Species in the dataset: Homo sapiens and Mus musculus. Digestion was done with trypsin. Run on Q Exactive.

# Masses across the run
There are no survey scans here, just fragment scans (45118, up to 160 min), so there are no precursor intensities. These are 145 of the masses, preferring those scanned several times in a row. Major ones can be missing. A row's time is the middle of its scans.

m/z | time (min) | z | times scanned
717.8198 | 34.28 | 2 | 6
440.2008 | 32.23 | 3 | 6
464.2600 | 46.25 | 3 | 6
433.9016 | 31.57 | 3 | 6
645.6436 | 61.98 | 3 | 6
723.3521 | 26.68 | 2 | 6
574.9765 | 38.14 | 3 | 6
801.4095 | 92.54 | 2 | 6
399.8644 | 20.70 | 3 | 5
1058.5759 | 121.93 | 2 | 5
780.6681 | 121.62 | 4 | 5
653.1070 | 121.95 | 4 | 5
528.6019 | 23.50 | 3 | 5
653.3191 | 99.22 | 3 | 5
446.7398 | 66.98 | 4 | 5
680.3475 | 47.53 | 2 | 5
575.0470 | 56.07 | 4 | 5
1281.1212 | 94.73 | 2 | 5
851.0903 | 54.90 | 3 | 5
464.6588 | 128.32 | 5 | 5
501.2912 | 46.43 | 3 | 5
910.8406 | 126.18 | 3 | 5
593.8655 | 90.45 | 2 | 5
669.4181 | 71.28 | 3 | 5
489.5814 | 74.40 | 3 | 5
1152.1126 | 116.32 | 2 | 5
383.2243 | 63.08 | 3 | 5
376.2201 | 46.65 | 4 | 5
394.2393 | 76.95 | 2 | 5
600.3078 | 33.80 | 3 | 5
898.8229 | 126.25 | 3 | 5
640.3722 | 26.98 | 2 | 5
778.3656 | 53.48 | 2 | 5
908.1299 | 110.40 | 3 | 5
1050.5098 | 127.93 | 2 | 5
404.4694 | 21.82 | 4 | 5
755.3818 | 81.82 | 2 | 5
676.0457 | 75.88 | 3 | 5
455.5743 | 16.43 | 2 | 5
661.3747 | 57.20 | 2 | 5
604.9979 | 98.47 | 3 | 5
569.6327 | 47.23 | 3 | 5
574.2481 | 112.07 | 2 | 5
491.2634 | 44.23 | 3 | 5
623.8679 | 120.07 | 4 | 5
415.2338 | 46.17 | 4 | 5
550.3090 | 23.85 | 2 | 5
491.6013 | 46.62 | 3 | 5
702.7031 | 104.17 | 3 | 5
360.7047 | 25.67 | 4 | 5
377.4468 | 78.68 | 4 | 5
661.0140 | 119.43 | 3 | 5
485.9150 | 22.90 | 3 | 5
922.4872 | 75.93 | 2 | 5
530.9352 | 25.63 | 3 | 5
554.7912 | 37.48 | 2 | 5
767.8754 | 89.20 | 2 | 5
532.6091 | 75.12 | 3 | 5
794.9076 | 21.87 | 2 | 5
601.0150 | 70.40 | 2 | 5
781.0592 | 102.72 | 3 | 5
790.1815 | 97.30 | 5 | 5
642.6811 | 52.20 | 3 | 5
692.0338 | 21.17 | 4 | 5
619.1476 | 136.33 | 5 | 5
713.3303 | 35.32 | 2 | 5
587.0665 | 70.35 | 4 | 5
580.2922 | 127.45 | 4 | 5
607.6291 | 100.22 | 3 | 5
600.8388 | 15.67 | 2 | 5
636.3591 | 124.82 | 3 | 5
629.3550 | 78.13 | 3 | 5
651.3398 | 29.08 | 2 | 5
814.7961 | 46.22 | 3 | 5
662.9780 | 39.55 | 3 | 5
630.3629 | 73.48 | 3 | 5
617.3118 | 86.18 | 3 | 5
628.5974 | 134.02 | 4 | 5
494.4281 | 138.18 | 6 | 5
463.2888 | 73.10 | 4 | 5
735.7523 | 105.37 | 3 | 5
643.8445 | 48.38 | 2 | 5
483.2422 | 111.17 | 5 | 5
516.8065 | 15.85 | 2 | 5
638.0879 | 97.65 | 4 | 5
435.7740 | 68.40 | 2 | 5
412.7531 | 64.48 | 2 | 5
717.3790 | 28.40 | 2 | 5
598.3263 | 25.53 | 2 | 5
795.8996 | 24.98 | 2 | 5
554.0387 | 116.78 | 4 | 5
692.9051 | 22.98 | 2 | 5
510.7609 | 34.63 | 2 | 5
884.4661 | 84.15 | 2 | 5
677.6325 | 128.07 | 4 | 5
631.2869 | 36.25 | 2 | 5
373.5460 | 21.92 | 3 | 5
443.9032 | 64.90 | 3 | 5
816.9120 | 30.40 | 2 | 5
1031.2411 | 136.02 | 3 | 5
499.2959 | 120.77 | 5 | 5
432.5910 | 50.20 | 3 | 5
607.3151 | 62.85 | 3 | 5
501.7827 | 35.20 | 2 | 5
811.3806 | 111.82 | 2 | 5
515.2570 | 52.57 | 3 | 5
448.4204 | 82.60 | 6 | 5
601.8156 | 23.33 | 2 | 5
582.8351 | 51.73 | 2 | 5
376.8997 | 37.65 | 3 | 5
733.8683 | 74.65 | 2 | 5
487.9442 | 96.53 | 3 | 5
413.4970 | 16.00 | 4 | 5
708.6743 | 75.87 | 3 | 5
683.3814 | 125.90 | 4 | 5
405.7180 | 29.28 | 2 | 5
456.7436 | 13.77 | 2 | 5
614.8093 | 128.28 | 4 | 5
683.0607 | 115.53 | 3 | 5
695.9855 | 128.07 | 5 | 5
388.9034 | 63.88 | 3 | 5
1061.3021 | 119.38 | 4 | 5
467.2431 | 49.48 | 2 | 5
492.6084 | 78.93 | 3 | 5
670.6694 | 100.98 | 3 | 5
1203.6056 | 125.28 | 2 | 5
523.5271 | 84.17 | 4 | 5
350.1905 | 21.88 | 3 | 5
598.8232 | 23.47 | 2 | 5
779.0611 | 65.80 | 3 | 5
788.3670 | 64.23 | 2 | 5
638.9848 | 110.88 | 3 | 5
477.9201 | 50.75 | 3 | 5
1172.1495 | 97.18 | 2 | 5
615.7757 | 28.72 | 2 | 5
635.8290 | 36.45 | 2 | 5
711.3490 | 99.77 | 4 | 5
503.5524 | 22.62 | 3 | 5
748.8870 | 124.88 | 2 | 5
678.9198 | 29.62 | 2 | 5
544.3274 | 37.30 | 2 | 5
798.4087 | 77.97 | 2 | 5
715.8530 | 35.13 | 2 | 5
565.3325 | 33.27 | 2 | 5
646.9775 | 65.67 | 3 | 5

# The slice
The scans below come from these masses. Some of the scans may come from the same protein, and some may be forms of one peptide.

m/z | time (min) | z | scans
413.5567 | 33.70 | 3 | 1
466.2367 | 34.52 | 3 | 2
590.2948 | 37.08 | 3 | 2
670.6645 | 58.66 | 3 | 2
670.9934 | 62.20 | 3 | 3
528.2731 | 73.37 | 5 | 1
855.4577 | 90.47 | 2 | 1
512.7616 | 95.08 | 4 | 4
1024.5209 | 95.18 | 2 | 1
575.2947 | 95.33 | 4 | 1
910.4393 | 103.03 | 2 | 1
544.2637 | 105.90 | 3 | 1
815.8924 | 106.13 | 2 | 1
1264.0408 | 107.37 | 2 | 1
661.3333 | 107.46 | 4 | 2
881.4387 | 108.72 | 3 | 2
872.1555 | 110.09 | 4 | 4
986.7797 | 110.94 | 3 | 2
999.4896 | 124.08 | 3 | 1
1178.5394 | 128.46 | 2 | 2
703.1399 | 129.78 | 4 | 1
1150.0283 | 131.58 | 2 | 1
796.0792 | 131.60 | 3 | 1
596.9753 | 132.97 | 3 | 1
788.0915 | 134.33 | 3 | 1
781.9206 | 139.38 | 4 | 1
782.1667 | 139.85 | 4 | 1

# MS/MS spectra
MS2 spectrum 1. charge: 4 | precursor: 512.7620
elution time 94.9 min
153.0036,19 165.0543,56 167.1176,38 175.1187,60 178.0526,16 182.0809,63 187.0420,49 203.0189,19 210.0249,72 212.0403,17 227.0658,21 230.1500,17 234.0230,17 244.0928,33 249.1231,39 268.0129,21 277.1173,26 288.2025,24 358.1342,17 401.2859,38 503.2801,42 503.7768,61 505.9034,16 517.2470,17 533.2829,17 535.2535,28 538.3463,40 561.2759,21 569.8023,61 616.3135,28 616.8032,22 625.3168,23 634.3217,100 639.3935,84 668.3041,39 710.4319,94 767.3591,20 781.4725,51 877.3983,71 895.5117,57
Matched peaks: 175.1187 -> y1 +R, 288.2025 -> y2 +I, 401.2859 -> y3 +L, 538.3463 -> y4 +H, 639.3935 -> y5 +T, 710.4319 -> y6 +A, 781.4725 -> y7 +A, 895.5117 -> y8 +N, 569.8023 -> y10++ +DQ, 230.1500 -> b2 +TK, 535.2535 -> b5 +MSS, 634.3217 -> b6 +V, 625.3168 -> b17+++, 503.2801 -> y9-H2O++, 503.7768 -> y9-NH3++, 517.2470 -> b5-H2O, 616.3135 -> b6-H2O, 244.0928 -> int. DQ, 249.1231 -> int. FE-CO, 277.1173 -> int. FE, 358.1342 -> int. DQN
Putative IDs:
- TKMSSVFEDQNAATHLIR: 99%

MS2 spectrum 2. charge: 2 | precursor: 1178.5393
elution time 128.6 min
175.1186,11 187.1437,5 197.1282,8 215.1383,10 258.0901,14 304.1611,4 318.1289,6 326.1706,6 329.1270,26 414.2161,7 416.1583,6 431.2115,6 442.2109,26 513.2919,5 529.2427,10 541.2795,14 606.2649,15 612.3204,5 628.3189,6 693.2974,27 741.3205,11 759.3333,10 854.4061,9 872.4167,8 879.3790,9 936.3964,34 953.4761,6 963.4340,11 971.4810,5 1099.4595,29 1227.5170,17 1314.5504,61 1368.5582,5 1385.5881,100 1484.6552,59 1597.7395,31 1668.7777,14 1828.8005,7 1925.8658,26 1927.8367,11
Matched peaks: 175.1186 -> y1 +R, 304.1611 -> y2 +E, 606.2649 -> y5 +GNM, 693.2974 -> y6 +S, 879.3790 -> y7 +W, 936.3964 -> y8 +G, 1099.4595 -> y9 +Y, 1227.5170 -> y10 +Q, 1314.5504 -> y11 +S, 1385.5881 -> y12 +A, 1484.6552 -> y13 +V, 1597.7395 -> y14 +L, 1668.7777 -> y15 +A, 1828.8005 -> y16 +C(cam), 1925.8658 -> y17 +P, 963.4340 -> y17++, 215.1383 -> b2 +LT, 431.2115 -> b4 +ES, 759.3333 -> b7 +PC(cam)A, 872.4167 -> b8 +L, 971.4810 -> b9 +V, 1368.5582 -> y12-NH3, 197.1282 -> b2-H2O, 326.1706 -> b3-H2O, 741.3205 -> b7-H2O, 854.4061 -> b8-H2O, 953.4761 -> b9-H2O, 187.1437 -> a2, 258.0901 -> int. PC(cam), 318.1289 -> int. TES, 329.1270 -> int. PC(cam)A, 416.1583 -> int. SPC(cam)A, 442.2109 -> int. PC(cam)AL, 541.2795 -> int. PC(cam)ALV, 612.3204 -> int. PC(cam)ALVA
Putative IDs:
- LTESPC(cam)ALVASQYGWSGNMER: 99%

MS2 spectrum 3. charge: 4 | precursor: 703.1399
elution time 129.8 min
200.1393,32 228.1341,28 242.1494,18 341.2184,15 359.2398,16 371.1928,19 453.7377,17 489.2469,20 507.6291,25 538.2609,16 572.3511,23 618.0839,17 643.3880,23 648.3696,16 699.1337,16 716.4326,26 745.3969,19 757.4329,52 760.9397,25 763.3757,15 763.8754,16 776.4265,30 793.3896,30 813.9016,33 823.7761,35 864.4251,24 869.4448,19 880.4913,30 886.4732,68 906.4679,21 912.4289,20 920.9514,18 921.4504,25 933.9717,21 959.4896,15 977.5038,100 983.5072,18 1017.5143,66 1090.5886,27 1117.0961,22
Matched peaks: 716.4326 -> y7, 880.4913 -> y16++, 1117.0961 -> y21++, 823.7761 -> y23+++ +HV, 618.0839 -> y23++++, 228.1341 -> b2 +NL, 341.2184 -> b3 +L, 933.9717 -> b17++, 983.5072 -> b18++ +V, 200.1393 -> a2
Putative IDs:
- NLLHVTDTGVGMTREELVKNLGTIAK: 90%

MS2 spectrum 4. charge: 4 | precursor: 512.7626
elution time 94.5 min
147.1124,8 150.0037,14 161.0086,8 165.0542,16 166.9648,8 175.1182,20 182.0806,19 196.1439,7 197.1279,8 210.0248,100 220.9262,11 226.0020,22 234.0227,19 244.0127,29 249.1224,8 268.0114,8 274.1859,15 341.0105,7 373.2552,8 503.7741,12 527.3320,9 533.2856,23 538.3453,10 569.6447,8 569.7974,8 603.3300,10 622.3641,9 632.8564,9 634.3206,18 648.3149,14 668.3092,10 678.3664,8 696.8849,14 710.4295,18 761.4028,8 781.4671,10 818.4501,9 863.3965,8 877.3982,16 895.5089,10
Same precursor as scan 1 and at about the same time. The peaks in common include scan 1's b6, y1, y4, y6, y7, y8 and y10++.
Matched peaks: 175.1182 -> y1 +R, 538.3453 -> y4 +HLI, 710.4295 -> y6 +AT, 781.4671 -> y7 +A, 895.5089 -> y8 +N, 569.7974 -> y10++ +DQ, 634.3206 -> b6, 622.3641 -> y5-NH3, 503.7741 -> y9-NH3++
Putative IDs:
- TKMSSVFEDQNAATHLIR: 90%

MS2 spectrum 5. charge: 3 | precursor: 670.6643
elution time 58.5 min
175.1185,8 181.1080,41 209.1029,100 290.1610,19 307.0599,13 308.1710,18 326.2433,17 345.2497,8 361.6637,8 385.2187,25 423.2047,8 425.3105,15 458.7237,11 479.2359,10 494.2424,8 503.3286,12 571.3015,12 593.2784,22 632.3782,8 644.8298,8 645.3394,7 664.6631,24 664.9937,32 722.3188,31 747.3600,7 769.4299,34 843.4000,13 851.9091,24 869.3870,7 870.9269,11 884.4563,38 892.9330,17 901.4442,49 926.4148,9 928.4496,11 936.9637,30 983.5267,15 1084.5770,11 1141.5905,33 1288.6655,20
Matched peaks: 503.3286 -> y4, 632.3782 -> y5 +E, 769.4299 -> y6 +H, 385.2187 -> y6++, 884.4563 -> y7 +D, 983.5267 -> y8 +V, 1084.5770 -> y9 +T, 1141.5905 -> y10 +G, 571.3015 -> y10++, 1288.6655 -> y11 +F, 644.8298 -> y11++, 851.9091 -> y15++, 901.4442 -> y16++ +V, 936.9637 -> y17++ +A, 209.1029 -> b2 +HA, 308.1710 -> b3 +V, 479.2359 -> b5 +GN, 593.2784 -> b6 +N, 722.3188 -> b7 +E, 361.6637 -> b7++, 869.3870 -> b8 +F, 926.4148 -> b9 +G, 843.4000 -> y15-NH3++, 892.9330 -> y16-NH3++, 928.4496 -> y17-NH3++, 290.1610 -> b3-H2O, 181.1080 -> a2, 664.6631 -> precursor-H2O+++, 664.9937 -> precursor-NH3+++
Putative IDs:
- HAVGNNEFGTVDHERLSK: 99%

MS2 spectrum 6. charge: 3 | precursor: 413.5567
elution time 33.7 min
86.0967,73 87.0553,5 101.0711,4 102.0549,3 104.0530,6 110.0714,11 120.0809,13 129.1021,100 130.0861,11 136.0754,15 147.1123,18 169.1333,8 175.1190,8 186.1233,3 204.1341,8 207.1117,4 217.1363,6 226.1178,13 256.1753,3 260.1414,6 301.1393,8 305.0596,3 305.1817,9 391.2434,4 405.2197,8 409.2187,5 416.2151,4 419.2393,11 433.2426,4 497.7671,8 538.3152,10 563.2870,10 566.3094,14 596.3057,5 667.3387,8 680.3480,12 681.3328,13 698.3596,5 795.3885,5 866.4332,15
Matched peaks: 147.1123 -> y1 +K, 204.1341 -> y2 +G, 305.1817 -> y3 +T, 433.2426 -> y4 +Q, 596.3057 -> y5 +Y, 667.3387 -> y6 +A, 795.3885 -> y7 +Q, 866.4332 -> y8 +A, 497.7671 -> y9++ +K, 563.2870 -> y10++ +M, 129.1021 -> y1-H2O, 130.0861 -> y1-NH3, 186.1233 -> y2-H2O, 416.2151 -> y4-NH3, 217.1363 -> a2, 260.1414 -> int. MK, 86.0967 -> imm. L/I, 101.0711 -> imm. Q, 104.0530 -> imm. M, 136.0754 -> imm. Y
Putative IDs:
- IMKAQAYQTGK: 99%

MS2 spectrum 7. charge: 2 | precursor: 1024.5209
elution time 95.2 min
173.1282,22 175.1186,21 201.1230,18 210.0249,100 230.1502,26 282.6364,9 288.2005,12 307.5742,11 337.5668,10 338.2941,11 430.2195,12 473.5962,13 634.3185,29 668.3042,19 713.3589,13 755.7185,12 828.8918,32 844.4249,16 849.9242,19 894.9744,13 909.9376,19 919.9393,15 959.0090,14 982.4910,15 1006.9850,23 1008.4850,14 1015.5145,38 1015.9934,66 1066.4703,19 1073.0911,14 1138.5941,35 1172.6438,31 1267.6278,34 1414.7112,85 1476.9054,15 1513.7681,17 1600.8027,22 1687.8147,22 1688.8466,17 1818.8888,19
Same neutral mass as scan 1, in a different charge state and at about the same time. Shared peaks include that scan's b2, b6, y1 and y2.
Matched peaks: 175.1186 -> y1 +R, 288.2005 -> y2 +I, 1138.5941 -> y10, 1267.6278 -> y11 +E, 1414.7112 -> y12 +F, 1513.7681 -> y13 +V, 1600.8027 -> y14 +S, 1687.8147 -> y15 +S, 844.4249 -> y15++, 1818.8888 -> y16 +M, 909.9376 -> y16++, 230.1502 -> b2 +TK, 634.3185 -> b6, 430.2195 -> b4-H2O, 1015.5145 -> precursor-H2O++, 1015.9934 -> precursor-NH3++
Putative IDs:
- TKMSSVFEDQNAATHLIR: 90%

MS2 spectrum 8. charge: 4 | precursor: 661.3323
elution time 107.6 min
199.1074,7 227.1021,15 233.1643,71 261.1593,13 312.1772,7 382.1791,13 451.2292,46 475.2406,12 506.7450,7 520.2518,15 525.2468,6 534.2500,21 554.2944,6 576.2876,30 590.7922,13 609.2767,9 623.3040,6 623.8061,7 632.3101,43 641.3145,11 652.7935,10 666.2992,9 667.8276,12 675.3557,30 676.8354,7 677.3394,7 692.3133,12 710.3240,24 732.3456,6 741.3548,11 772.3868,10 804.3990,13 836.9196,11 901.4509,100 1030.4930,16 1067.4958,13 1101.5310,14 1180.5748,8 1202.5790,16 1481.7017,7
Matched peaks: 312.1772 -> y2 +HR, 475.2406 -> y3 +Y, 576.2876 -> y4 +T, 675.3557 -> y5 +V, 804.3990 -> y6 +E, 901.4509 -> y7 +P, 451.2292 -> y7++, 1030.4930 -> y8 +E, 1101.5310 -> y9 +A, 1202.5790 -> y10 +T, 836.9196 -> y14++, 261.1593 -> b2 +FI, 506.7450 -> y8-H2O++, 233.1643 -> a2, 199.1074 -> int. TP, 227.1021 -> int. EP, 609.2767 -> int. PPNYH, 710.3240 -> int. PPNYHT
Putative IDs:
- FIPPNYHTPPYLTAEPEVTYHR: 99%

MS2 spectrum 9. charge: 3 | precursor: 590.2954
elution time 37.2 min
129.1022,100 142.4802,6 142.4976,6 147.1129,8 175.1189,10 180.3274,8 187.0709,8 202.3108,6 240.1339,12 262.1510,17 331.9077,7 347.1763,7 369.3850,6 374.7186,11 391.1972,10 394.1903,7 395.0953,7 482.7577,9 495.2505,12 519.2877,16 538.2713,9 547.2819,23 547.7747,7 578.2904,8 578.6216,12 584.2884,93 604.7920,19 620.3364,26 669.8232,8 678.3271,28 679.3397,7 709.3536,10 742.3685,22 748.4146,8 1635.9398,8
Matched peaks: 175.1189 -> y1 +R, 262.1510 -> y2 +S, 391.1972 -> y3 +E, 519.2877 -> y4 +K, 620.3364 -> y5 +T, 374.7186 -> y6++ +K, 482.7577 -> y8++ +SE, 547.2819 -> y9++ +E, 604.7920 -> y10++ +D, 678.3271 -> y11++ +F, 742.3685 -> y12++ +K, 495.2505 -> y12+++, 187.0709 -> b2 +EG, 538.2713 -> y9-H2O++, 394.1903 -> b7-H2O++, 584.2884 -> precursor-H2O+++
Putative IDs:
- EGVKFDESEKTKESR: 99%

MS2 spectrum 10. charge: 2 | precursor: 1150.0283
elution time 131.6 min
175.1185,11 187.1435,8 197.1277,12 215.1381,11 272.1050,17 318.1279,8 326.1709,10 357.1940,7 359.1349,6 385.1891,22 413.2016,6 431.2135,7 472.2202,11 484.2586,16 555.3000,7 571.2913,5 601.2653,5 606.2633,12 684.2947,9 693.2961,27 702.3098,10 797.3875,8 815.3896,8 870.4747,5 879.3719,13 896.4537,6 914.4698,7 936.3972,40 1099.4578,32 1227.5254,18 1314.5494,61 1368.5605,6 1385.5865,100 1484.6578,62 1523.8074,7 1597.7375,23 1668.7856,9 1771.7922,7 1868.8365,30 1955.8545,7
Against scan 2, the neutral mass is about 57.02 Da lighter. Recurring here: that scan's y8, y9, y10, y11, y12, y13, y14 and y15. Moved by the same mass: that scan's b7 to 702.3098, b8 to 815.3896, b9 to 914.4698, y16 to 1771.7922, y17 to 1868.8365.
Matched peaks: 175.1185 -> y1 +R, 606.2633 -> y5, 693.2961 -> y6 +S, 879.3719 -> y7 +W, 936.3972 -> y8 +G, 1099.4578 -> y9 +Y, 1227.5254 -> y10 +Q, 1314.5494 -> y11 +S, 1385.5865 -> y12 +A, 1484.6578 -> y13 +V, 1597.7375 -> y14 +L, 1668.7856 -> y15 +A, 1771.7922 -> y16 +C, 1868.8365 -> y17 +P, 1955.8545 -> y18 +S, 215.1381 -> b2 +LT, 431.2135 -> b4 +ES, 702.3098 -> b7 +PCA, 815.3896 -> b8 +L, 914.4698 -> b9 +V, 1368.5605 -> y12-NH3, 197.1277 -> b2-H2O, 326.1709 -> b3-H2O, 413.2016 -> b4-H2O, 684.2947 -> b7-H2O, 797.3875 -> b8-H2O, 896.4537 -> b9-H2O, 187.1435 -> a2, 272.1050 -> int. PCA, 318.1279 -> int. TES, 359.1349 -> int. SPCA, 385.1891 -> int. PCAL, 484.2586 -> int. PCALV
Putative IDs:
- LTESPCALVASQYGWSGNMER: 99%

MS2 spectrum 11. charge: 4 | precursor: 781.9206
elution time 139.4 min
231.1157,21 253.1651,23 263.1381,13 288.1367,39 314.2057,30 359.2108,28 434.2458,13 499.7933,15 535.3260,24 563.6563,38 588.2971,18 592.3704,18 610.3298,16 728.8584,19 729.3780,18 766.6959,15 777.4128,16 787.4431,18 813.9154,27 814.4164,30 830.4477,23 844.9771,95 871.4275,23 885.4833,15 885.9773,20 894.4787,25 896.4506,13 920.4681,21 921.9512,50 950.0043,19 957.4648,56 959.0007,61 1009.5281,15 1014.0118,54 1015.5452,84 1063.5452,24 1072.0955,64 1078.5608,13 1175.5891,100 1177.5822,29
Matched peaks: 728.8584 -> y11++, 813.9154 -> y13++ +GL, 871.4275 -> y14++ +D, 921.9512 -> y15++ +T, 957.4648 -> y16++ +A, 1014.0118 -> y17++ +L, 1063.5452 -> y18++ +V, 610.3298 -> b5, 499.7933 -> b8++ +KFL, 253.1651 -> b2-NH3, 434.2458 -> b7-H2O++, 777.4128 -> precursor-NH3++++, 814.4164 -> y13++ 13C
Putative IDs:
- LRPQDKFLVLATDGLWETMHRQDVVR via the M+1 peak: 90%

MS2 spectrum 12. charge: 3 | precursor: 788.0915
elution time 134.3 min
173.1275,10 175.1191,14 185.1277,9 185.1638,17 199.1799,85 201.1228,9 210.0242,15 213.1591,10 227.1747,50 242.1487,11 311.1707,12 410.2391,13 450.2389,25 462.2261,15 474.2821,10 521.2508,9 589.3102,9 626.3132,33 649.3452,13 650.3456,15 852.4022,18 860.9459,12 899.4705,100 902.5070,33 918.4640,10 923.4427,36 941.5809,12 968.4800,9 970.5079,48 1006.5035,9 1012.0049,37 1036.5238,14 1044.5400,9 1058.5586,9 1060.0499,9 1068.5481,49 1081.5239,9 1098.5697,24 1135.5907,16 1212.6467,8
Matched peaks: 521.2508 -> y4, 649.3452 -> y5 +K, 1006.5035 -> y8 +EID, 968.4800 -> y16++, 1012.0049 -> y17++ +S, 1068.5481 -> y18++ +L, 227.1747 -> b2 +LI, 1060.0499 -> y18-NH3++, 199.1799 -> a2
Putative IDs:
- LILSTDTLEELKEIDKGMWK: 90%

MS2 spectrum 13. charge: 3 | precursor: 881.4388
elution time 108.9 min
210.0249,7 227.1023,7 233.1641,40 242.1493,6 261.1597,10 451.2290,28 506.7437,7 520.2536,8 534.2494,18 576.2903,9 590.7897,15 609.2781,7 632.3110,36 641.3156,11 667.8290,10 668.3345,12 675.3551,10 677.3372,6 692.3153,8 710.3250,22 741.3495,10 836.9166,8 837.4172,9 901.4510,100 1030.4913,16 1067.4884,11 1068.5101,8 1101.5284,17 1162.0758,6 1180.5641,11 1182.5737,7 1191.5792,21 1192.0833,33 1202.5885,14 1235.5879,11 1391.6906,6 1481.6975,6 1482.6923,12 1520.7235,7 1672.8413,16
The same neutral mass as scan 8, in a different charge state. Recurring here: that scan's y4, y5, y7, y7++, y8, y9, y10 and y14++.
Matched peaks: 576.2903 -> y4, 675.3551 -> y5 +V, 901.4510 -> y7 +PE, 451.2290 -> y7++, 1030.4913 -> y8 +E, 1101.5284 -> y9 +A, 1202.5885 -> y10 +T, 1672.8413 -> y14, 836.9166 -> y14++, 1191.5792 -> y20++, 261.1597 -> b2 +FI, 506.7437 -> y8-H2O++, 1182.5737 -> y20-H2O++, 233.1641 -> a2, 227.1023 -> int. EP, 609.2781 -> int. PPNYH, 710.3250 -> int. PPNYHT, 837.4172 -> y14++ 13C, 1192.0833 -> y20++ 13C
Putative IDs:
- FIPPNYHTPPYLTAEPEVTYHR: 90%

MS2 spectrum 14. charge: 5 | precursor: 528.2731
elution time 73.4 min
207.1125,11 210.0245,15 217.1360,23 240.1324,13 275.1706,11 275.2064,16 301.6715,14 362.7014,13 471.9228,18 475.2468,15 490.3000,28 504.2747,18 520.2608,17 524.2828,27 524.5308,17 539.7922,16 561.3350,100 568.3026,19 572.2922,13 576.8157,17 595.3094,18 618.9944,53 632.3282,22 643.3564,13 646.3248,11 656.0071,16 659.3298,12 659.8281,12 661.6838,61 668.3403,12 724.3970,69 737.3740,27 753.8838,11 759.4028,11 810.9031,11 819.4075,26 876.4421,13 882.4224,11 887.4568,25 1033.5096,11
Matched peaks: 275.2064 -> y2 +KK, 490.3000 -> y4 +SQ, 561.3350 -> y5 +A, 724.3970 -> y6 +Y, 362.7014 -> y6++, 887.4568 -> y7 +Y, 1033.5096 -> y18++, 643.3564 -> b6, 668.3403 -> b12++, 659.3298 -> b12-H2O++, 659.8281 -> b12-NH3++, 217.1360 -> a2
Putative IDs:
- IMKAQAYQTGKDISTNYYASQKK: 90%

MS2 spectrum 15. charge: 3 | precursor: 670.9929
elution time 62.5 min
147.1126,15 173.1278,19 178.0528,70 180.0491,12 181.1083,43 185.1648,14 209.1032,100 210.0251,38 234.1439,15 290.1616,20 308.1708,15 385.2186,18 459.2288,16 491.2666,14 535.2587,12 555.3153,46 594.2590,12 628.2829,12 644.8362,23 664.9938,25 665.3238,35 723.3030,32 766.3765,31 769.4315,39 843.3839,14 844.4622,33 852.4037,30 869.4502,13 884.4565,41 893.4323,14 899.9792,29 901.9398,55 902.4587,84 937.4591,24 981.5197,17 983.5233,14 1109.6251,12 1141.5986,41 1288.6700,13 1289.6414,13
Relative to scan 5, the neutral mass is about 0.99 Da heavier. Shared peaks include that scan's b3, y6, y6++, y7, y8, y10, y11 and y11++. Shifted by that mass, divided by the ion's charge: that scan's b6 to 594.2590, b7 to 723.3030, y15++ to 852.4037, y16++ to 901.9398, y17++ to 937.4591.
Matched peaks: 147.1126 -> y1 +K, 234.1439 -> y2 +S, 769.4315 -> y6, 385.2186 -> y6++, 884.4565 -> y7 +D, 983.5233 -> y8 +V, 1141.5986 -> y10 +GT, 1288.6700 -> y11 +F, 644.8362 -> y11++, 766.3765 -> y13++ +NE, 852.4037 -> y15++ +GN(deam), 901.9398 -> y16++ +V, 937.4591 -> y17++ +A, 209.1032 -> b2 +HA, 308.1708 -> b3 +V, 594.2590 -> b6 +GN(deam)N, 723.3030 -> b7 +E, 893.4323 -> y16-NH3++, 290.1616 -> b3-H2O, 181.1083 -> a2, 664.9938 -> precursor-H2O+++, 665.3238 -> precursor-NH3+++
Putative IDs:
- HAVGN(deam)NEFGTVDHERLSK: 85%
- HAVGNN(deam)EFGTVDHERLSK: 10%
These differ only in where the modification sits.

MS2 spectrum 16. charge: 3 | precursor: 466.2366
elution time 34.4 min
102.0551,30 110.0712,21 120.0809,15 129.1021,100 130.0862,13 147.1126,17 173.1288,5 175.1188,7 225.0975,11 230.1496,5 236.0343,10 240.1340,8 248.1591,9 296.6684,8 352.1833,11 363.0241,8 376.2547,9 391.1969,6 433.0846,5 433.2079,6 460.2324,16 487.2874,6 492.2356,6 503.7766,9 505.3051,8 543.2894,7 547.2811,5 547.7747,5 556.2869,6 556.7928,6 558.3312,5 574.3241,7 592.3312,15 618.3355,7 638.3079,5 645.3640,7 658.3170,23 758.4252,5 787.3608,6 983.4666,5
Relative to scan 9, this peptide measures about 372.18 Da lighter. Shifted by that mass, divided by the ion's charge: that scan's y4 to 147.1126 (y1 here), y5 to 248.1591 (y2 here), y8++ to 296.6684 (y5++ here), y11++ to 492.2356 (y8++ here), y12++ to 556.2869 (y9++ here).
Matched peaks: 147.1126 -> y1 +K, 248.1591 -> y2 +T, 376.2547 -> y3 +K, 505.3051 -> y4 +E, 592.3312 -> y5 +S, 296.6684 -> y5++, 983.4666 -> y8 +FDE, 492.2356 -> y8++, 556.2869 -> y9++ +K, 129.1021 -> y1-H2O, 130.0862 -> y1-NH3, 230.1496 -> y2-H2O, 487.2874 -> y4-H2O, 574.3241 -> y5-H2O, 352.1833 -> y6-H2O++, 547.2811 -> y9-H2O++, 547.7747 -> y9-NH3++, 543.2894 -> b5-H2O, 658.3170 -> b6-H2O, 787.3608 -> b7-H2O, 102.0551 -> a1, 460.2324 -> precursor-H2O+++, 391.1969 -> int. KFD, 120.0809 -> imm. F, 556.7928 -> y9++ 13C
Putative IDs:
- EGVKFDESEKTK: 99%

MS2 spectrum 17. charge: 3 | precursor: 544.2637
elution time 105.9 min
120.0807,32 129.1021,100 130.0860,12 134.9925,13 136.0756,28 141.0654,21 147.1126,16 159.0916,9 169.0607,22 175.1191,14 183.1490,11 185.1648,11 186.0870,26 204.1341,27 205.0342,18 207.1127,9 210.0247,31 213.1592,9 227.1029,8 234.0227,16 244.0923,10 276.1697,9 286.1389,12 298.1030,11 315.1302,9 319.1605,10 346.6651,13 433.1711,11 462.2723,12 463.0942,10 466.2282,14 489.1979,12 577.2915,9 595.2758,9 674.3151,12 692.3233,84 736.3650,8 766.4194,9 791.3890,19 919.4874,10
Matched peaks: 147.1126 -> y1 +K, 204.1341 -> y2 +G, 319.1605 -> y3 +D, 466.2282 -> y4 +F, 595.2758 -> y5 +E, 692.3233 -> y6 +P, 346.6651 -> y6++, 791.3890 -> y7 +V, 919.4874 -> y8 +K, 577.2915 -> y10++ +SF, 186.0870 -> b2 +AN, 315.1302 -> b3 +E, 129.1021 -> y1-H2O, 130.0860 -> y1-NH3, 674.3151 -> y6-H2O, 169.0607 -> b2-NH3, 298.1030 -> b3-NH3, 227.1029 -> int. PE, 244.0923 -> int. NE, 276.1697 -> int. FK, 462.2723 -> int. SFKV, 489.1979 -> int. PEFD, 120.0807 -> imm. F, 136.0756 -> imm. Y
Putative IDs:
- ANEYSFKVPEFDGK: 99%

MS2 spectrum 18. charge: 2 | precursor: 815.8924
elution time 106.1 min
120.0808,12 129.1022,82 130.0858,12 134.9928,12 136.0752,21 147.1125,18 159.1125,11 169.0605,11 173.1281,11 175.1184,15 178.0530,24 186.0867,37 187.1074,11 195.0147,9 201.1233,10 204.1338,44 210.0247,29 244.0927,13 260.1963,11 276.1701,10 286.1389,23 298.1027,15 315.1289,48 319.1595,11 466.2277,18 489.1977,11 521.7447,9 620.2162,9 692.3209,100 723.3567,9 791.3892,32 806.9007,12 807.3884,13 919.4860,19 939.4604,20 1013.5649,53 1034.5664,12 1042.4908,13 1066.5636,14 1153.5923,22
The same neutral mass as scan 17, at another charge and at about the same time. The peaks in common include that scan's b3, y1, y2, y3, y4, y6, y7 and y8.
Matched peaks: 147.1125 -> y1 +K, 204.1338 -> y2 +G, 319.1595 -> y3 +D, 466.2277 -> y4 +F, 692.3209 -> y6 +PE, 791.3892 -> y7 +V, 919.4860 -> y8 +K, 1066.5636 -> y9 +F, 1153.5923 -> y10 +S, 723.3567 -> y12++ +EY, 186.0867 -> b2 +AN, 315.1289 -> b3 +E, 939.4604 -> b8, 129.1022 -> y1-H2O, 130.0858 -> y1-NH3, 187.1074 -> y2-NH3, 169.0605 -> b2-NH3, 298.1027 -> b3-NH3, 807.3884 -> precursor-NH3++, 244.0927 -> int. NE, 276.1701 -> int. FK, 489.1977 -> int. PEFD, 120.0808 -> imm. F, 136.0752 -> imm. Y
Putative IDs:
- ANEYSFKVPEFDGK: 99%

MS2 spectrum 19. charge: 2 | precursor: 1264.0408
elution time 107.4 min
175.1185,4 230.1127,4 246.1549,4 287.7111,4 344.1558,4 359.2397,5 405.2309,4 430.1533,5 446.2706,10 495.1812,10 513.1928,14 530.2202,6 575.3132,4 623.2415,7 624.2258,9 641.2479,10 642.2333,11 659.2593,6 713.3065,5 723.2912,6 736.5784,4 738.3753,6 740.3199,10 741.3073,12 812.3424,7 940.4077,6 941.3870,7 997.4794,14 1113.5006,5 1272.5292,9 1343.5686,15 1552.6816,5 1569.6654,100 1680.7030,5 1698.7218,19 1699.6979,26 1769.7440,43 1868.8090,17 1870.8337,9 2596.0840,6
Matched peaks: 175.1185 -> y1 +R, 246.1549 -> y2 +A, 359.2397 -> y3 +L, 446.2706 -> y4 +S, 575.3132 -> y5 +E, 738.3753 -> y6 +Y, 997.4794 -> y8 +QM, 1272.5292 -> y10 +C(cam)D, 1343.5686 -> y11 +A, 1569.6654 -> y13 +PE, 1698.7218 -> y14 +E, 1769.7440 -> y15 +A, 1868.8090 -> y16 +V, 430.1533 -> b4, 659.2593 -> b6 +TQ, 1680.7030 -> y14-H2O, 513.1928 -> b5-H2O, 641.2479 -> b6-H2O, 642.2333 -> b6-NH3, 740.3199 -> b7-H2O, 741.3073 -> b7-NH3, 812.3424 -> b8-NH3, 940.4077 -> b9-H2O, 941.3870 -> b9-NH3, 230.1127 -> int. TQ, 344.1558 -> int. NTQ
Putative IDs:
- EGENTQVAEPEAC(cam)DQMYESLAR: 99%

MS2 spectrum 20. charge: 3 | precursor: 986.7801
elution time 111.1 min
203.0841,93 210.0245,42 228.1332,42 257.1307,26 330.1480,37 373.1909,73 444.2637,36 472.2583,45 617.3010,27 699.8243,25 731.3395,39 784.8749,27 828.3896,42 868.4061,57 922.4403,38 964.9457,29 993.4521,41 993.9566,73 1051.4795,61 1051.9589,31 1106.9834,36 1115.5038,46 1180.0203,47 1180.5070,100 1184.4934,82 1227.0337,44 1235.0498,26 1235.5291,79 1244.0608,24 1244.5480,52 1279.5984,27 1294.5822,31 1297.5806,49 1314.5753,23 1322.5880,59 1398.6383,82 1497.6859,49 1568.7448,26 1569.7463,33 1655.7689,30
Matched peaks: 617.3010 -> y5, 731.3395 -> y6 +N, 868.4061 -> y7 +H, 1184.4934 -> y10 +SND, 1297.5806 -> y11 +L, 1398.6383 -> y12 +T, 699.8243 -> y12++, 1497.6859 -> y13 +V, 1568.7448 -> y14 +A, 784.8749 -> y14++, 1655.7689 -> y15 +S, 828.3896 -> y15++, 964.9457 -> y17++ +SW, 993.4521 -> y18++ +G, 1115.5038 -> y20++ +ED, 1180.0203 -> y21++ +E, 1244.0608 -> y22++ +Q, 203.0841 -> b2 +AM, 373.1909 -> b4 +LG, 472.2583 -> b5 +V, 1279.5984 -> y11-H2O, 1106.9834 -> y20-NH3++, 1235.0498 -> y22-H2O++, 1235.5291 -> y22-NH3++, 444.2637 -> a5, 228.1332 -> int. VQ, 993.9566 -> y18++ 13C, 1569.7463 -> y14 13C
Putative IDs:
- AMLGVQEEDGSWSAVTLSNDHNAQNER: 99%

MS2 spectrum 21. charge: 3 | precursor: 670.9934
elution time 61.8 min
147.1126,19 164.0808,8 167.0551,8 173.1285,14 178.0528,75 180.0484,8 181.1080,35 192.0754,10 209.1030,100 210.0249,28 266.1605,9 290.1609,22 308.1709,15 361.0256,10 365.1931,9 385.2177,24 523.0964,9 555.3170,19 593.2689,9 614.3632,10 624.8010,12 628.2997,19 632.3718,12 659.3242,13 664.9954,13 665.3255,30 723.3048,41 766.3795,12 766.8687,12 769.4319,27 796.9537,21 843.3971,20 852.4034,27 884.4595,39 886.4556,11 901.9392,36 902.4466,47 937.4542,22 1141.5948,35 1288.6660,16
The same precursor as scan 15. Recurring here: scan 15's y6++, y7, y10, y11, y13++, y15++, y16++ and y17++.
Matched peaks: 147.1126 -> y1 +K, 632.3718 -> y5, 769.4319 -> y6 +H, 385.2177 -> y6++, 884.4595 -> y7 +D, 1141.5948 -> y10 +GTV, 1288.6660 -> y11 +F, 766.3795 -> y13++ +NE, 852.4034 -> y15++ +GN(deam), 901.9392 -> y16++ +V, 937.4542 -> y17++ +A, 209.1030 -> b2 +HA, 308.1709 -> b3 +V, 365.1931 -> b4 +G, 723.3048 -> b7 +N(deam)NE, 614.3632 -> y5-H2O, 843.3971 -> y15-H2O++, 290.1609 -> b3-H2O, 181.1080 -> a2, 664.9954 -> precursor-H2O+++, 665.3255 -> precursor-H2O+++ 13C, 902.4466 -> y16++ 13C
Putative IDs:
- HAVGN(deam)NEFGTVDHERLSK: 60%
- HAVGNN(deam)EFGTVDHERLSK: 35%
These differ only in where the modification sits.

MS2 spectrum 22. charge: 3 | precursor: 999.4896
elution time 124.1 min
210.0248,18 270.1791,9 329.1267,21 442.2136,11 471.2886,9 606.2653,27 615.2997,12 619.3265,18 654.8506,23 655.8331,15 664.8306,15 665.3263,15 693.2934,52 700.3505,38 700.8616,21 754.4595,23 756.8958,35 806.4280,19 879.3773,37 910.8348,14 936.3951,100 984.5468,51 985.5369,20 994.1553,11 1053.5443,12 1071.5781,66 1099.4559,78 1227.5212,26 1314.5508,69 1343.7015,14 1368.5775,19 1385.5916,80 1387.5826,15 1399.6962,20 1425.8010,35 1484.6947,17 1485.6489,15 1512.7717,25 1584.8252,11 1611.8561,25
Relative to scan 2, this peptide measures about 640.38 Da heavier. Shared peaks include that scan's y5, y6, y7, y8, y9, y10, y11 and y12. Moved by the same mass: that scan's b4 to 1071.5781 (b10 here), b7 to 1399.6962 (b13 here), b8 to 1512.7717 (b14 here), b9 to 1611.8561 (b15 here).
Matched peaks: 606.2653 -> y5, 693.2934 -> y6 +S, 879.3773 -> y7 +W, 936.3951 -> y8 +G, 1099.4559 -> y9 +Y, 1227.5212 -> y10 +Q, 1314.5508 -> y11 +S, 1385.5916 -> y12 +A, 270.1791 -> b3 +AVV, 754.4595 -> b7, 984.5468 -> b9 +TE, 1071.5781 -> b10 +S, 664.8306 -> b12++ +PC(cam), 1399.6962 -> b13 +A, 700.3505 -> b13++, 1512.7717 -> b14 +L, 756.8958 -> b14++, 1611.8561 -> b15 +V, 806.4280 -> b15++, 1368.5775 -> y12-NH3, 655.8331 -> b12-H2O++, 329.1267 -> int. PC(cam)A, 442.2136 -> int. PC(cam)AL, 665.3263 -> b12++ 13C
Putative IDs:
- AVVSQRLTESPC(cam)ALVASQYGWSGNMER: 90%

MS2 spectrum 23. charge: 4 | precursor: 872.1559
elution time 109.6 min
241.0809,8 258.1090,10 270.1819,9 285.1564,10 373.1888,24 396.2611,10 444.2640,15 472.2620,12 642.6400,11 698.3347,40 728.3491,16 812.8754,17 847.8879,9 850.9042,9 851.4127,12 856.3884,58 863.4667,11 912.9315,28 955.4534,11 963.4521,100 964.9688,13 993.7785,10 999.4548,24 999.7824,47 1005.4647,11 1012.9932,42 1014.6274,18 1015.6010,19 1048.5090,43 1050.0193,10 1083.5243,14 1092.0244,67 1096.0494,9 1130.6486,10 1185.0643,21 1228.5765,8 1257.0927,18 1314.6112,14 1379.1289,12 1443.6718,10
Relative to scan 20, the neutral mass is about 527.28 Da heavier. Shared peaks include scan 20's b4 and b5. Shifted by that mass, divided by the ion's charge: scan 20's y12++ to 963.4521 (y16++ here), y14++ to 1048.5090 (y18++ here), y15++ to 1092.0244 (y19++ here), y17++ to 1228.5765 (y21++ here), y18++ to 1257.0927 (y22++ here).
Matched peaks: 698.3347 -> y11++, 812.8754 -> y13++ +ND, 856.3884 -> y14++ +S, 912.9315 -> y15++ +L, 963.4521 -> y16++ +T, 642.6400 -> y16+++, 1012.9932 -> y17++ +V, 1048.5090 -> y18++ +A, 1092.0244 -> y19++ +S, 728.3491 -> y19+++, 1185.0643 -> y20++ +W, 1228.5765 -> y21++ +S, 1257.0927 -> y22++ +G, 1314.6112 -> y23++ +D, 1379.1289 -> y24++ +E, 1005.4647 -> y26+++ +QE, 373.1888 -> b4, 472.2620 -> b5 +V, 847.8879 -> y14-NH3++, 1083.5243 -> y19-NH3++, 444.2640 -> a5, 258.1090 -> int. QE, 270.1819 -> int. LGV, 285.1564 -> int. GVQ
Putative IDs:
- AMLGVQEEDGSWSAVTLSNDHNAQNERELER: 99%

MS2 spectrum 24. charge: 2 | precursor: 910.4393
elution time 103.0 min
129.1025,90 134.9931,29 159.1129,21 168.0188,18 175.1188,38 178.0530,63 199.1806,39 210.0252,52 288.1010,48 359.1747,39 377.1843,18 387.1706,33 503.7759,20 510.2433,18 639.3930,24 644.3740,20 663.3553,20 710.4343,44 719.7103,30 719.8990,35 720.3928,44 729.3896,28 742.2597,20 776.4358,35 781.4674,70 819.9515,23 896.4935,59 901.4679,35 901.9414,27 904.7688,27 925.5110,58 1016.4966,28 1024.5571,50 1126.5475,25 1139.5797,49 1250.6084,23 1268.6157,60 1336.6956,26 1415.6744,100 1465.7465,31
Compared with scan 1, the neutral mass is about 228.15 Da lighter. Shared peaks include that scan's y1, y5, y6 and y7.
Matched peaks: 175.1188 -> y1 +R, 639.3930 -> y5, 710.4343 -> y6 +A, 781.4674 -> y7 +A, 896.4935 -> y8 +N(deam), 1024.5571 -> y9 +Q, 1139.5797 -> y10 +D, 1268.6157 -> y11 +E, 503.7759 -> y9-H2O++, 1250.6084 -> y11-H2O, 288.1010 -> b3-H2O, 387.1706 -> b4-H2O
Putative IDs:
- MSSVFEDQN(deam)AATHLIR: 99%

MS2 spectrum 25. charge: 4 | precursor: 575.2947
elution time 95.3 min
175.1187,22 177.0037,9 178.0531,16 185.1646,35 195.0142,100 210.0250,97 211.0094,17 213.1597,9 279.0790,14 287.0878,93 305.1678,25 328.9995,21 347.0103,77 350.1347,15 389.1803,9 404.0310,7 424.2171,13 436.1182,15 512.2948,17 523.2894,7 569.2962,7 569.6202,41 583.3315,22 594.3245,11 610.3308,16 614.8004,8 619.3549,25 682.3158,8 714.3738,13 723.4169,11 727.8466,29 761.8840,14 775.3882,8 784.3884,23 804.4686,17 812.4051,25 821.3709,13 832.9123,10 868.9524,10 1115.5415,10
Matched peaks: 424.2171 -> y4, 523.2894 -> y5 +V, 594.3245 -> y6 +A, 804.4686 -> y8 +PI, 761.8840 -> y14++, 812.4051 -> y15++ +T, 868.9524 -> y16++ +L, 213.1597 -> b2 +IV, 185.1646 -> a2
Putative IDs:
- IVGEYLTGMHHQQPIAVGGYK: 90%

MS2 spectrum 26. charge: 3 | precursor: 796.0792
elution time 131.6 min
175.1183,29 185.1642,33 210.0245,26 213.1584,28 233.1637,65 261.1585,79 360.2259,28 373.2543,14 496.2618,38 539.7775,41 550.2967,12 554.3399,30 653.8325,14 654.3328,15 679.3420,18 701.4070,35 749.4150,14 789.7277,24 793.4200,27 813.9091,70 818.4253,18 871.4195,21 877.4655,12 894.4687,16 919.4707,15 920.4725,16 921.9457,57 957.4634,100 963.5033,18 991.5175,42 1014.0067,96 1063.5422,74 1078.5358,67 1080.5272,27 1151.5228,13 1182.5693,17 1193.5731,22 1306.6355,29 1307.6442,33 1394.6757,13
Matched peaks: 175.1183 -> y1 +R, 373.2543 -> y3 +VV, 813.9091 -> y13++, 871.4195 -> y14++ +D, 921.9457 -> y15++ +T, 957.4634 -> y16++ +A, 1014.0067 -> y17++ +L, 1063.5422 -> y18++ +V, 261.1585 -> b2 +FL, 360.2259 -> b3 +V, 233.1637 -> a2, 185.1642 -> int. LV-CO, 213.1584 -> int. LV
Putative IDs:
- FLVLATDGLWETMHRQDVVR: 90%
Likely interfering peptide: RGIGGIFFDDLDSPSKEEVFR, 3+, precursor 795.40. Ions: 550.2967 -> y4, 554.3399 -> b6, 679.3420 -> y5, 701.4070 -> b7, 894.4687 -> y7, 963.5033 -> b9, 991.5175 -> y8, 1193.5731 -> y10, 1306.6355 -> b12

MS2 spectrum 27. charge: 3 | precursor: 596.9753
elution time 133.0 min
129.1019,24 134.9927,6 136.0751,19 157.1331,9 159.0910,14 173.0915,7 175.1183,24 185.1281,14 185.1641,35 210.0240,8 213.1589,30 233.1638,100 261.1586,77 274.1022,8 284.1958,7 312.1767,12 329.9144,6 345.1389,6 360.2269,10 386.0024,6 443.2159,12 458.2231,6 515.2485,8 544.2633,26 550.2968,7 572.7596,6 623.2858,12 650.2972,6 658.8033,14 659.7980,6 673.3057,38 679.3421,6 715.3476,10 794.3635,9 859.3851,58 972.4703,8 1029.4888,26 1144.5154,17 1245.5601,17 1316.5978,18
Relative to scan 26, this peptide measures about 597.31 Da lighter. Recurring here: scan 26's b2, b3 and y1. Shifted by that mass, divided by the ion's charge: scan 26's y13++ to 515.2485 (y8++ here), y14++ to 572.7596 (y9++ here), y15++ to 623.2858 (y10++ here), y16++ to 658.8033 (y11++ here), y17++ to 715.3476 (y12++ here).
Matched peaks: 175.1183 -> y1 +R, 312.1767 -> y2 +H, 443.2159 -> y3 +M, 544.2633 -> y4 +T, 673.3057 -> y5 +E, 859.3851 -> y6 +W, 972.4703 -> y7 +L, 1029.4888 -> y8 +G, 515.2485 -> y8++, 1144.5154 -> y9 +D, 572.7596 -> y9++, 1245.5601 -> y10 +T, 623.2858 -> y10++, 1316.5978 -> y11 +A, 658.8033 -> y11++, 715.3476 -> y12++ +L, 261.1586 -> b2 +FL, 360.2269 -> b3 +V, 233.1638 -> a2, 157.1331 -> int. LA-CO, 173.0915 -> int. AT, 185.1281 -> int. LA, 185.1641 -> int. LV-CO, 213.1589 -> int. LV, 274.1022 -> int. TDG, 284.1958 -> int. VLA, 345.1389 -> int. ATDG, 159.0910 -> imm. W
Putative IDs:
- FLVLATDGLWETMHR: 99%

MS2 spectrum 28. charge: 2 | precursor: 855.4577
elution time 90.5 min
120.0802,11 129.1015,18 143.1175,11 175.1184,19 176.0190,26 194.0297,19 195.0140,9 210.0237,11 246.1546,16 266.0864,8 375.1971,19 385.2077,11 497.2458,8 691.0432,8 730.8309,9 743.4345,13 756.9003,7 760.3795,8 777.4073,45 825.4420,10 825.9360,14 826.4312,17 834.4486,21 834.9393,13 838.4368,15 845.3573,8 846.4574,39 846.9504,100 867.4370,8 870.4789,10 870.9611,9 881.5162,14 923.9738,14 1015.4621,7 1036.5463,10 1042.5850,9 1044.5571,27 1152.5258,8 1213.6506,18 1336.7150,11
Matched peaks: 175.1184 -> y1 +R, 246.1546 -> y2 +A, 375.1971 -> y3 +E, 1213.6506 -> y10, 777.4073 -> y13++ +NPE, 497.2458 -> b4, 846.4574 -> precursor-H2O++, 846.9504 -> precursor-NH3++, 120.0802 -> imm. F
Putative IDs:
- RNPEPLRFLPDEAR: 90%

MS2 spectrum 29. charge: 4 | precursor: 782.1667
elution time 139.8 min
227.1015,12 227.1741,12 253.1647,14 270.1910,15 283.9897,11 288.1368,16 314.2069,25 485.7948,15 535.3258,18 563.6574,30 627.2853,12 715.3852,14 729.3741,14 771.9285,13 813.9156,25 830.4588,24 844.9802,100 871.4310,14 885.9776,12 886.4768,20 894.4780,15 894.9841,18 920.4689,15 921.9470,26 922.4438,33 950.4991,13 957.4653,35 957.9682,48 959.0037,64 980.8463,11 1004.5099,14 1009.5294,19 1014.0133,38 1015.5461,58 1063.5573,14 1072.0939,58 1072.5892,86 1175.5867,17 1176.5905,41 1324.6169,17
Matched peaks: 813.9156 -> y13++, 871.4310 -> y14++ +D, 921.9470 -> y15++ +T, 957.4653 -> y16++ +A, 1014.0133 -> y17++ +L, 1063.5573 -> y18++ +V, 1004.5099 -> y25+++, 270.1910 -> b2 +LR, 886.4768 -> b7, 253.1647 -> b2-NH3, 922.4438 -> y15++ 13C, 957.9682 -> y16++ 13C
Putative IDs:
- LRPQ(deam)DKFLVLATDGLWETMHRQDVVR via the M+1 peak: 75%
- LRPQDKFLVLATDGLWETMHRQDVVR via the M+2 peak: 10%
The extra dalton could be deamidation or an isotope peak.

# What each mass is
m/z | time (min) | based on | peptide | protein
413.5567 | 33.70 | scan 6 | IMKAQAYQTGK | HSP90B1 (or a close relative)
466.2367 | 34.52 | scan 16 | EGVKFDESEKTK | HSP90B1
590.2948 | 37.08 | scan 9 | EGVKFDESEKTKESR | HSP90B1
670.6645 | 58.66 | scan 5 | HAVGNNEFGTVDHERLSK | PDP1
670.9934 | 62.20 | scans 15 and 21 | HAVGN(deam)NEFGTVDHERLSK (site uncertain) | PDP1
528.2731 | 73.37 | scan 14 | IMKAQAYQTGKDISTNYYASQKK | HSP90B1
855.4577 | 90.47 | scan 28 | RNPEPLRFLPDEAR | NDUFC2 (or a close relative)
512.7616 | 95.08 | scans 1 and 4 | TKMSSVFEDQNAATHLIR | PDP1
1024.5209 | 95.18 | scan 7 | TKMSSVFEDQNAATHLIR | PDP1
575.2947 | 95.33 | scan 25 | IVGEYLTGMHHQQPIAVGGYK | PDP1
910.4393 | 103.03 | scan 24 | MSSVFEDQN(deam)AATHLIR | PDP1
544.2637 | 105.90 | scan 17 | ANEYSFKVPEFDGK | PDP1
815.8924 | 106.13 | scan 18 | ANEYSFKVPEFDGK | PDP1
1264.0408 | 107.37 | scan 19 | EGENTQVAEPEAC(cam)DQMYESLAR | UQCC2
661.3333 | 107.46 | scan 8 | FIPPNYHTPPYLTAEPEVTYHR | PDP1
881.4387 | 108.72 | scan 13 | FIPPNYHTPPYLTAEPEVTYHR | PDP1
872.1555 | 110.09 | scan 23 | AMLGVQEEDGSWSAVTLSNDHNAQNERELER | PDP1
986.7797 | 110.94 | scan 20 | AMLGVQEEDGSWSAVTLSNDHNAQNER | PDP1
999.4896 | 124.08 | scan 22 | AVVSQRLTESPC(cam)ALVASQYGWSGNMER | HSP90B1
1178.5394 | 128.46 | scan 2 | LTESPC(cam)ALVASQYGWSGNMER | HSP90B1
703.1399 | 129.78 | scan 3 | NLLHVTDTGVGMTREELVKNLGTIAK | HSP90B1
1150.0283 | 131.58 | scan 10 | LTESPCALVASQYGWSGNMER | HSP90B1
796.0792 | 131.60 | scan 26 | FLVLATDGLWETMHRQDVVR | PDP1
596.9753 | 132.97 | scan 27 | FLVLATDGLWETMHR | PDP1
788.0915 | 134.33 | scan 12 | LILSTDTLEELKEIDKGMWK | UQCC2
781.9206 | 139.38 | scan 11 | LRPQDKFLVLATDGLWETMHRQDVVR via the M+1 peak | PDP1
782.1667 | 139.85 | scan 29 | LRPQ(deam)DKFLVLATDGLWETMHRQDVVR via the M+1 peak (uncertain) | PDP1

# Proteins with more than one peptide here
- Scans 1, 4, 5, 7, 8, 11, 13, 15, 17, 18, 20, 21, 23, 24, 25, 26, 27 and 29: 11 peptides of [Pyruvate dehydrogenase [acetyl-transferring]]-phosphatase 1, mitochondrial (PDP1, Q9P0J1). These scans cover residues 91-104, 294-324, 384-452 and 467-502 of its 537 residues.
- Scans 2, 3, 6, 9, 10, 14, 16 and 22: 7 peptides of Endoplasmin (HSP90B1, P14625). These scans cover residues 143-168, 594-608 and 634-683 of its 803 residues. 1 of the peptides could also come from a close relative.
- Scans 12 and 19: 2 peptides of Ubiquinol-cytochrome c reductase complex assembly factor 2 (UQCC2, Q9BRT2). These scans cover residues 41-62 and 90-109 of its 126 residues.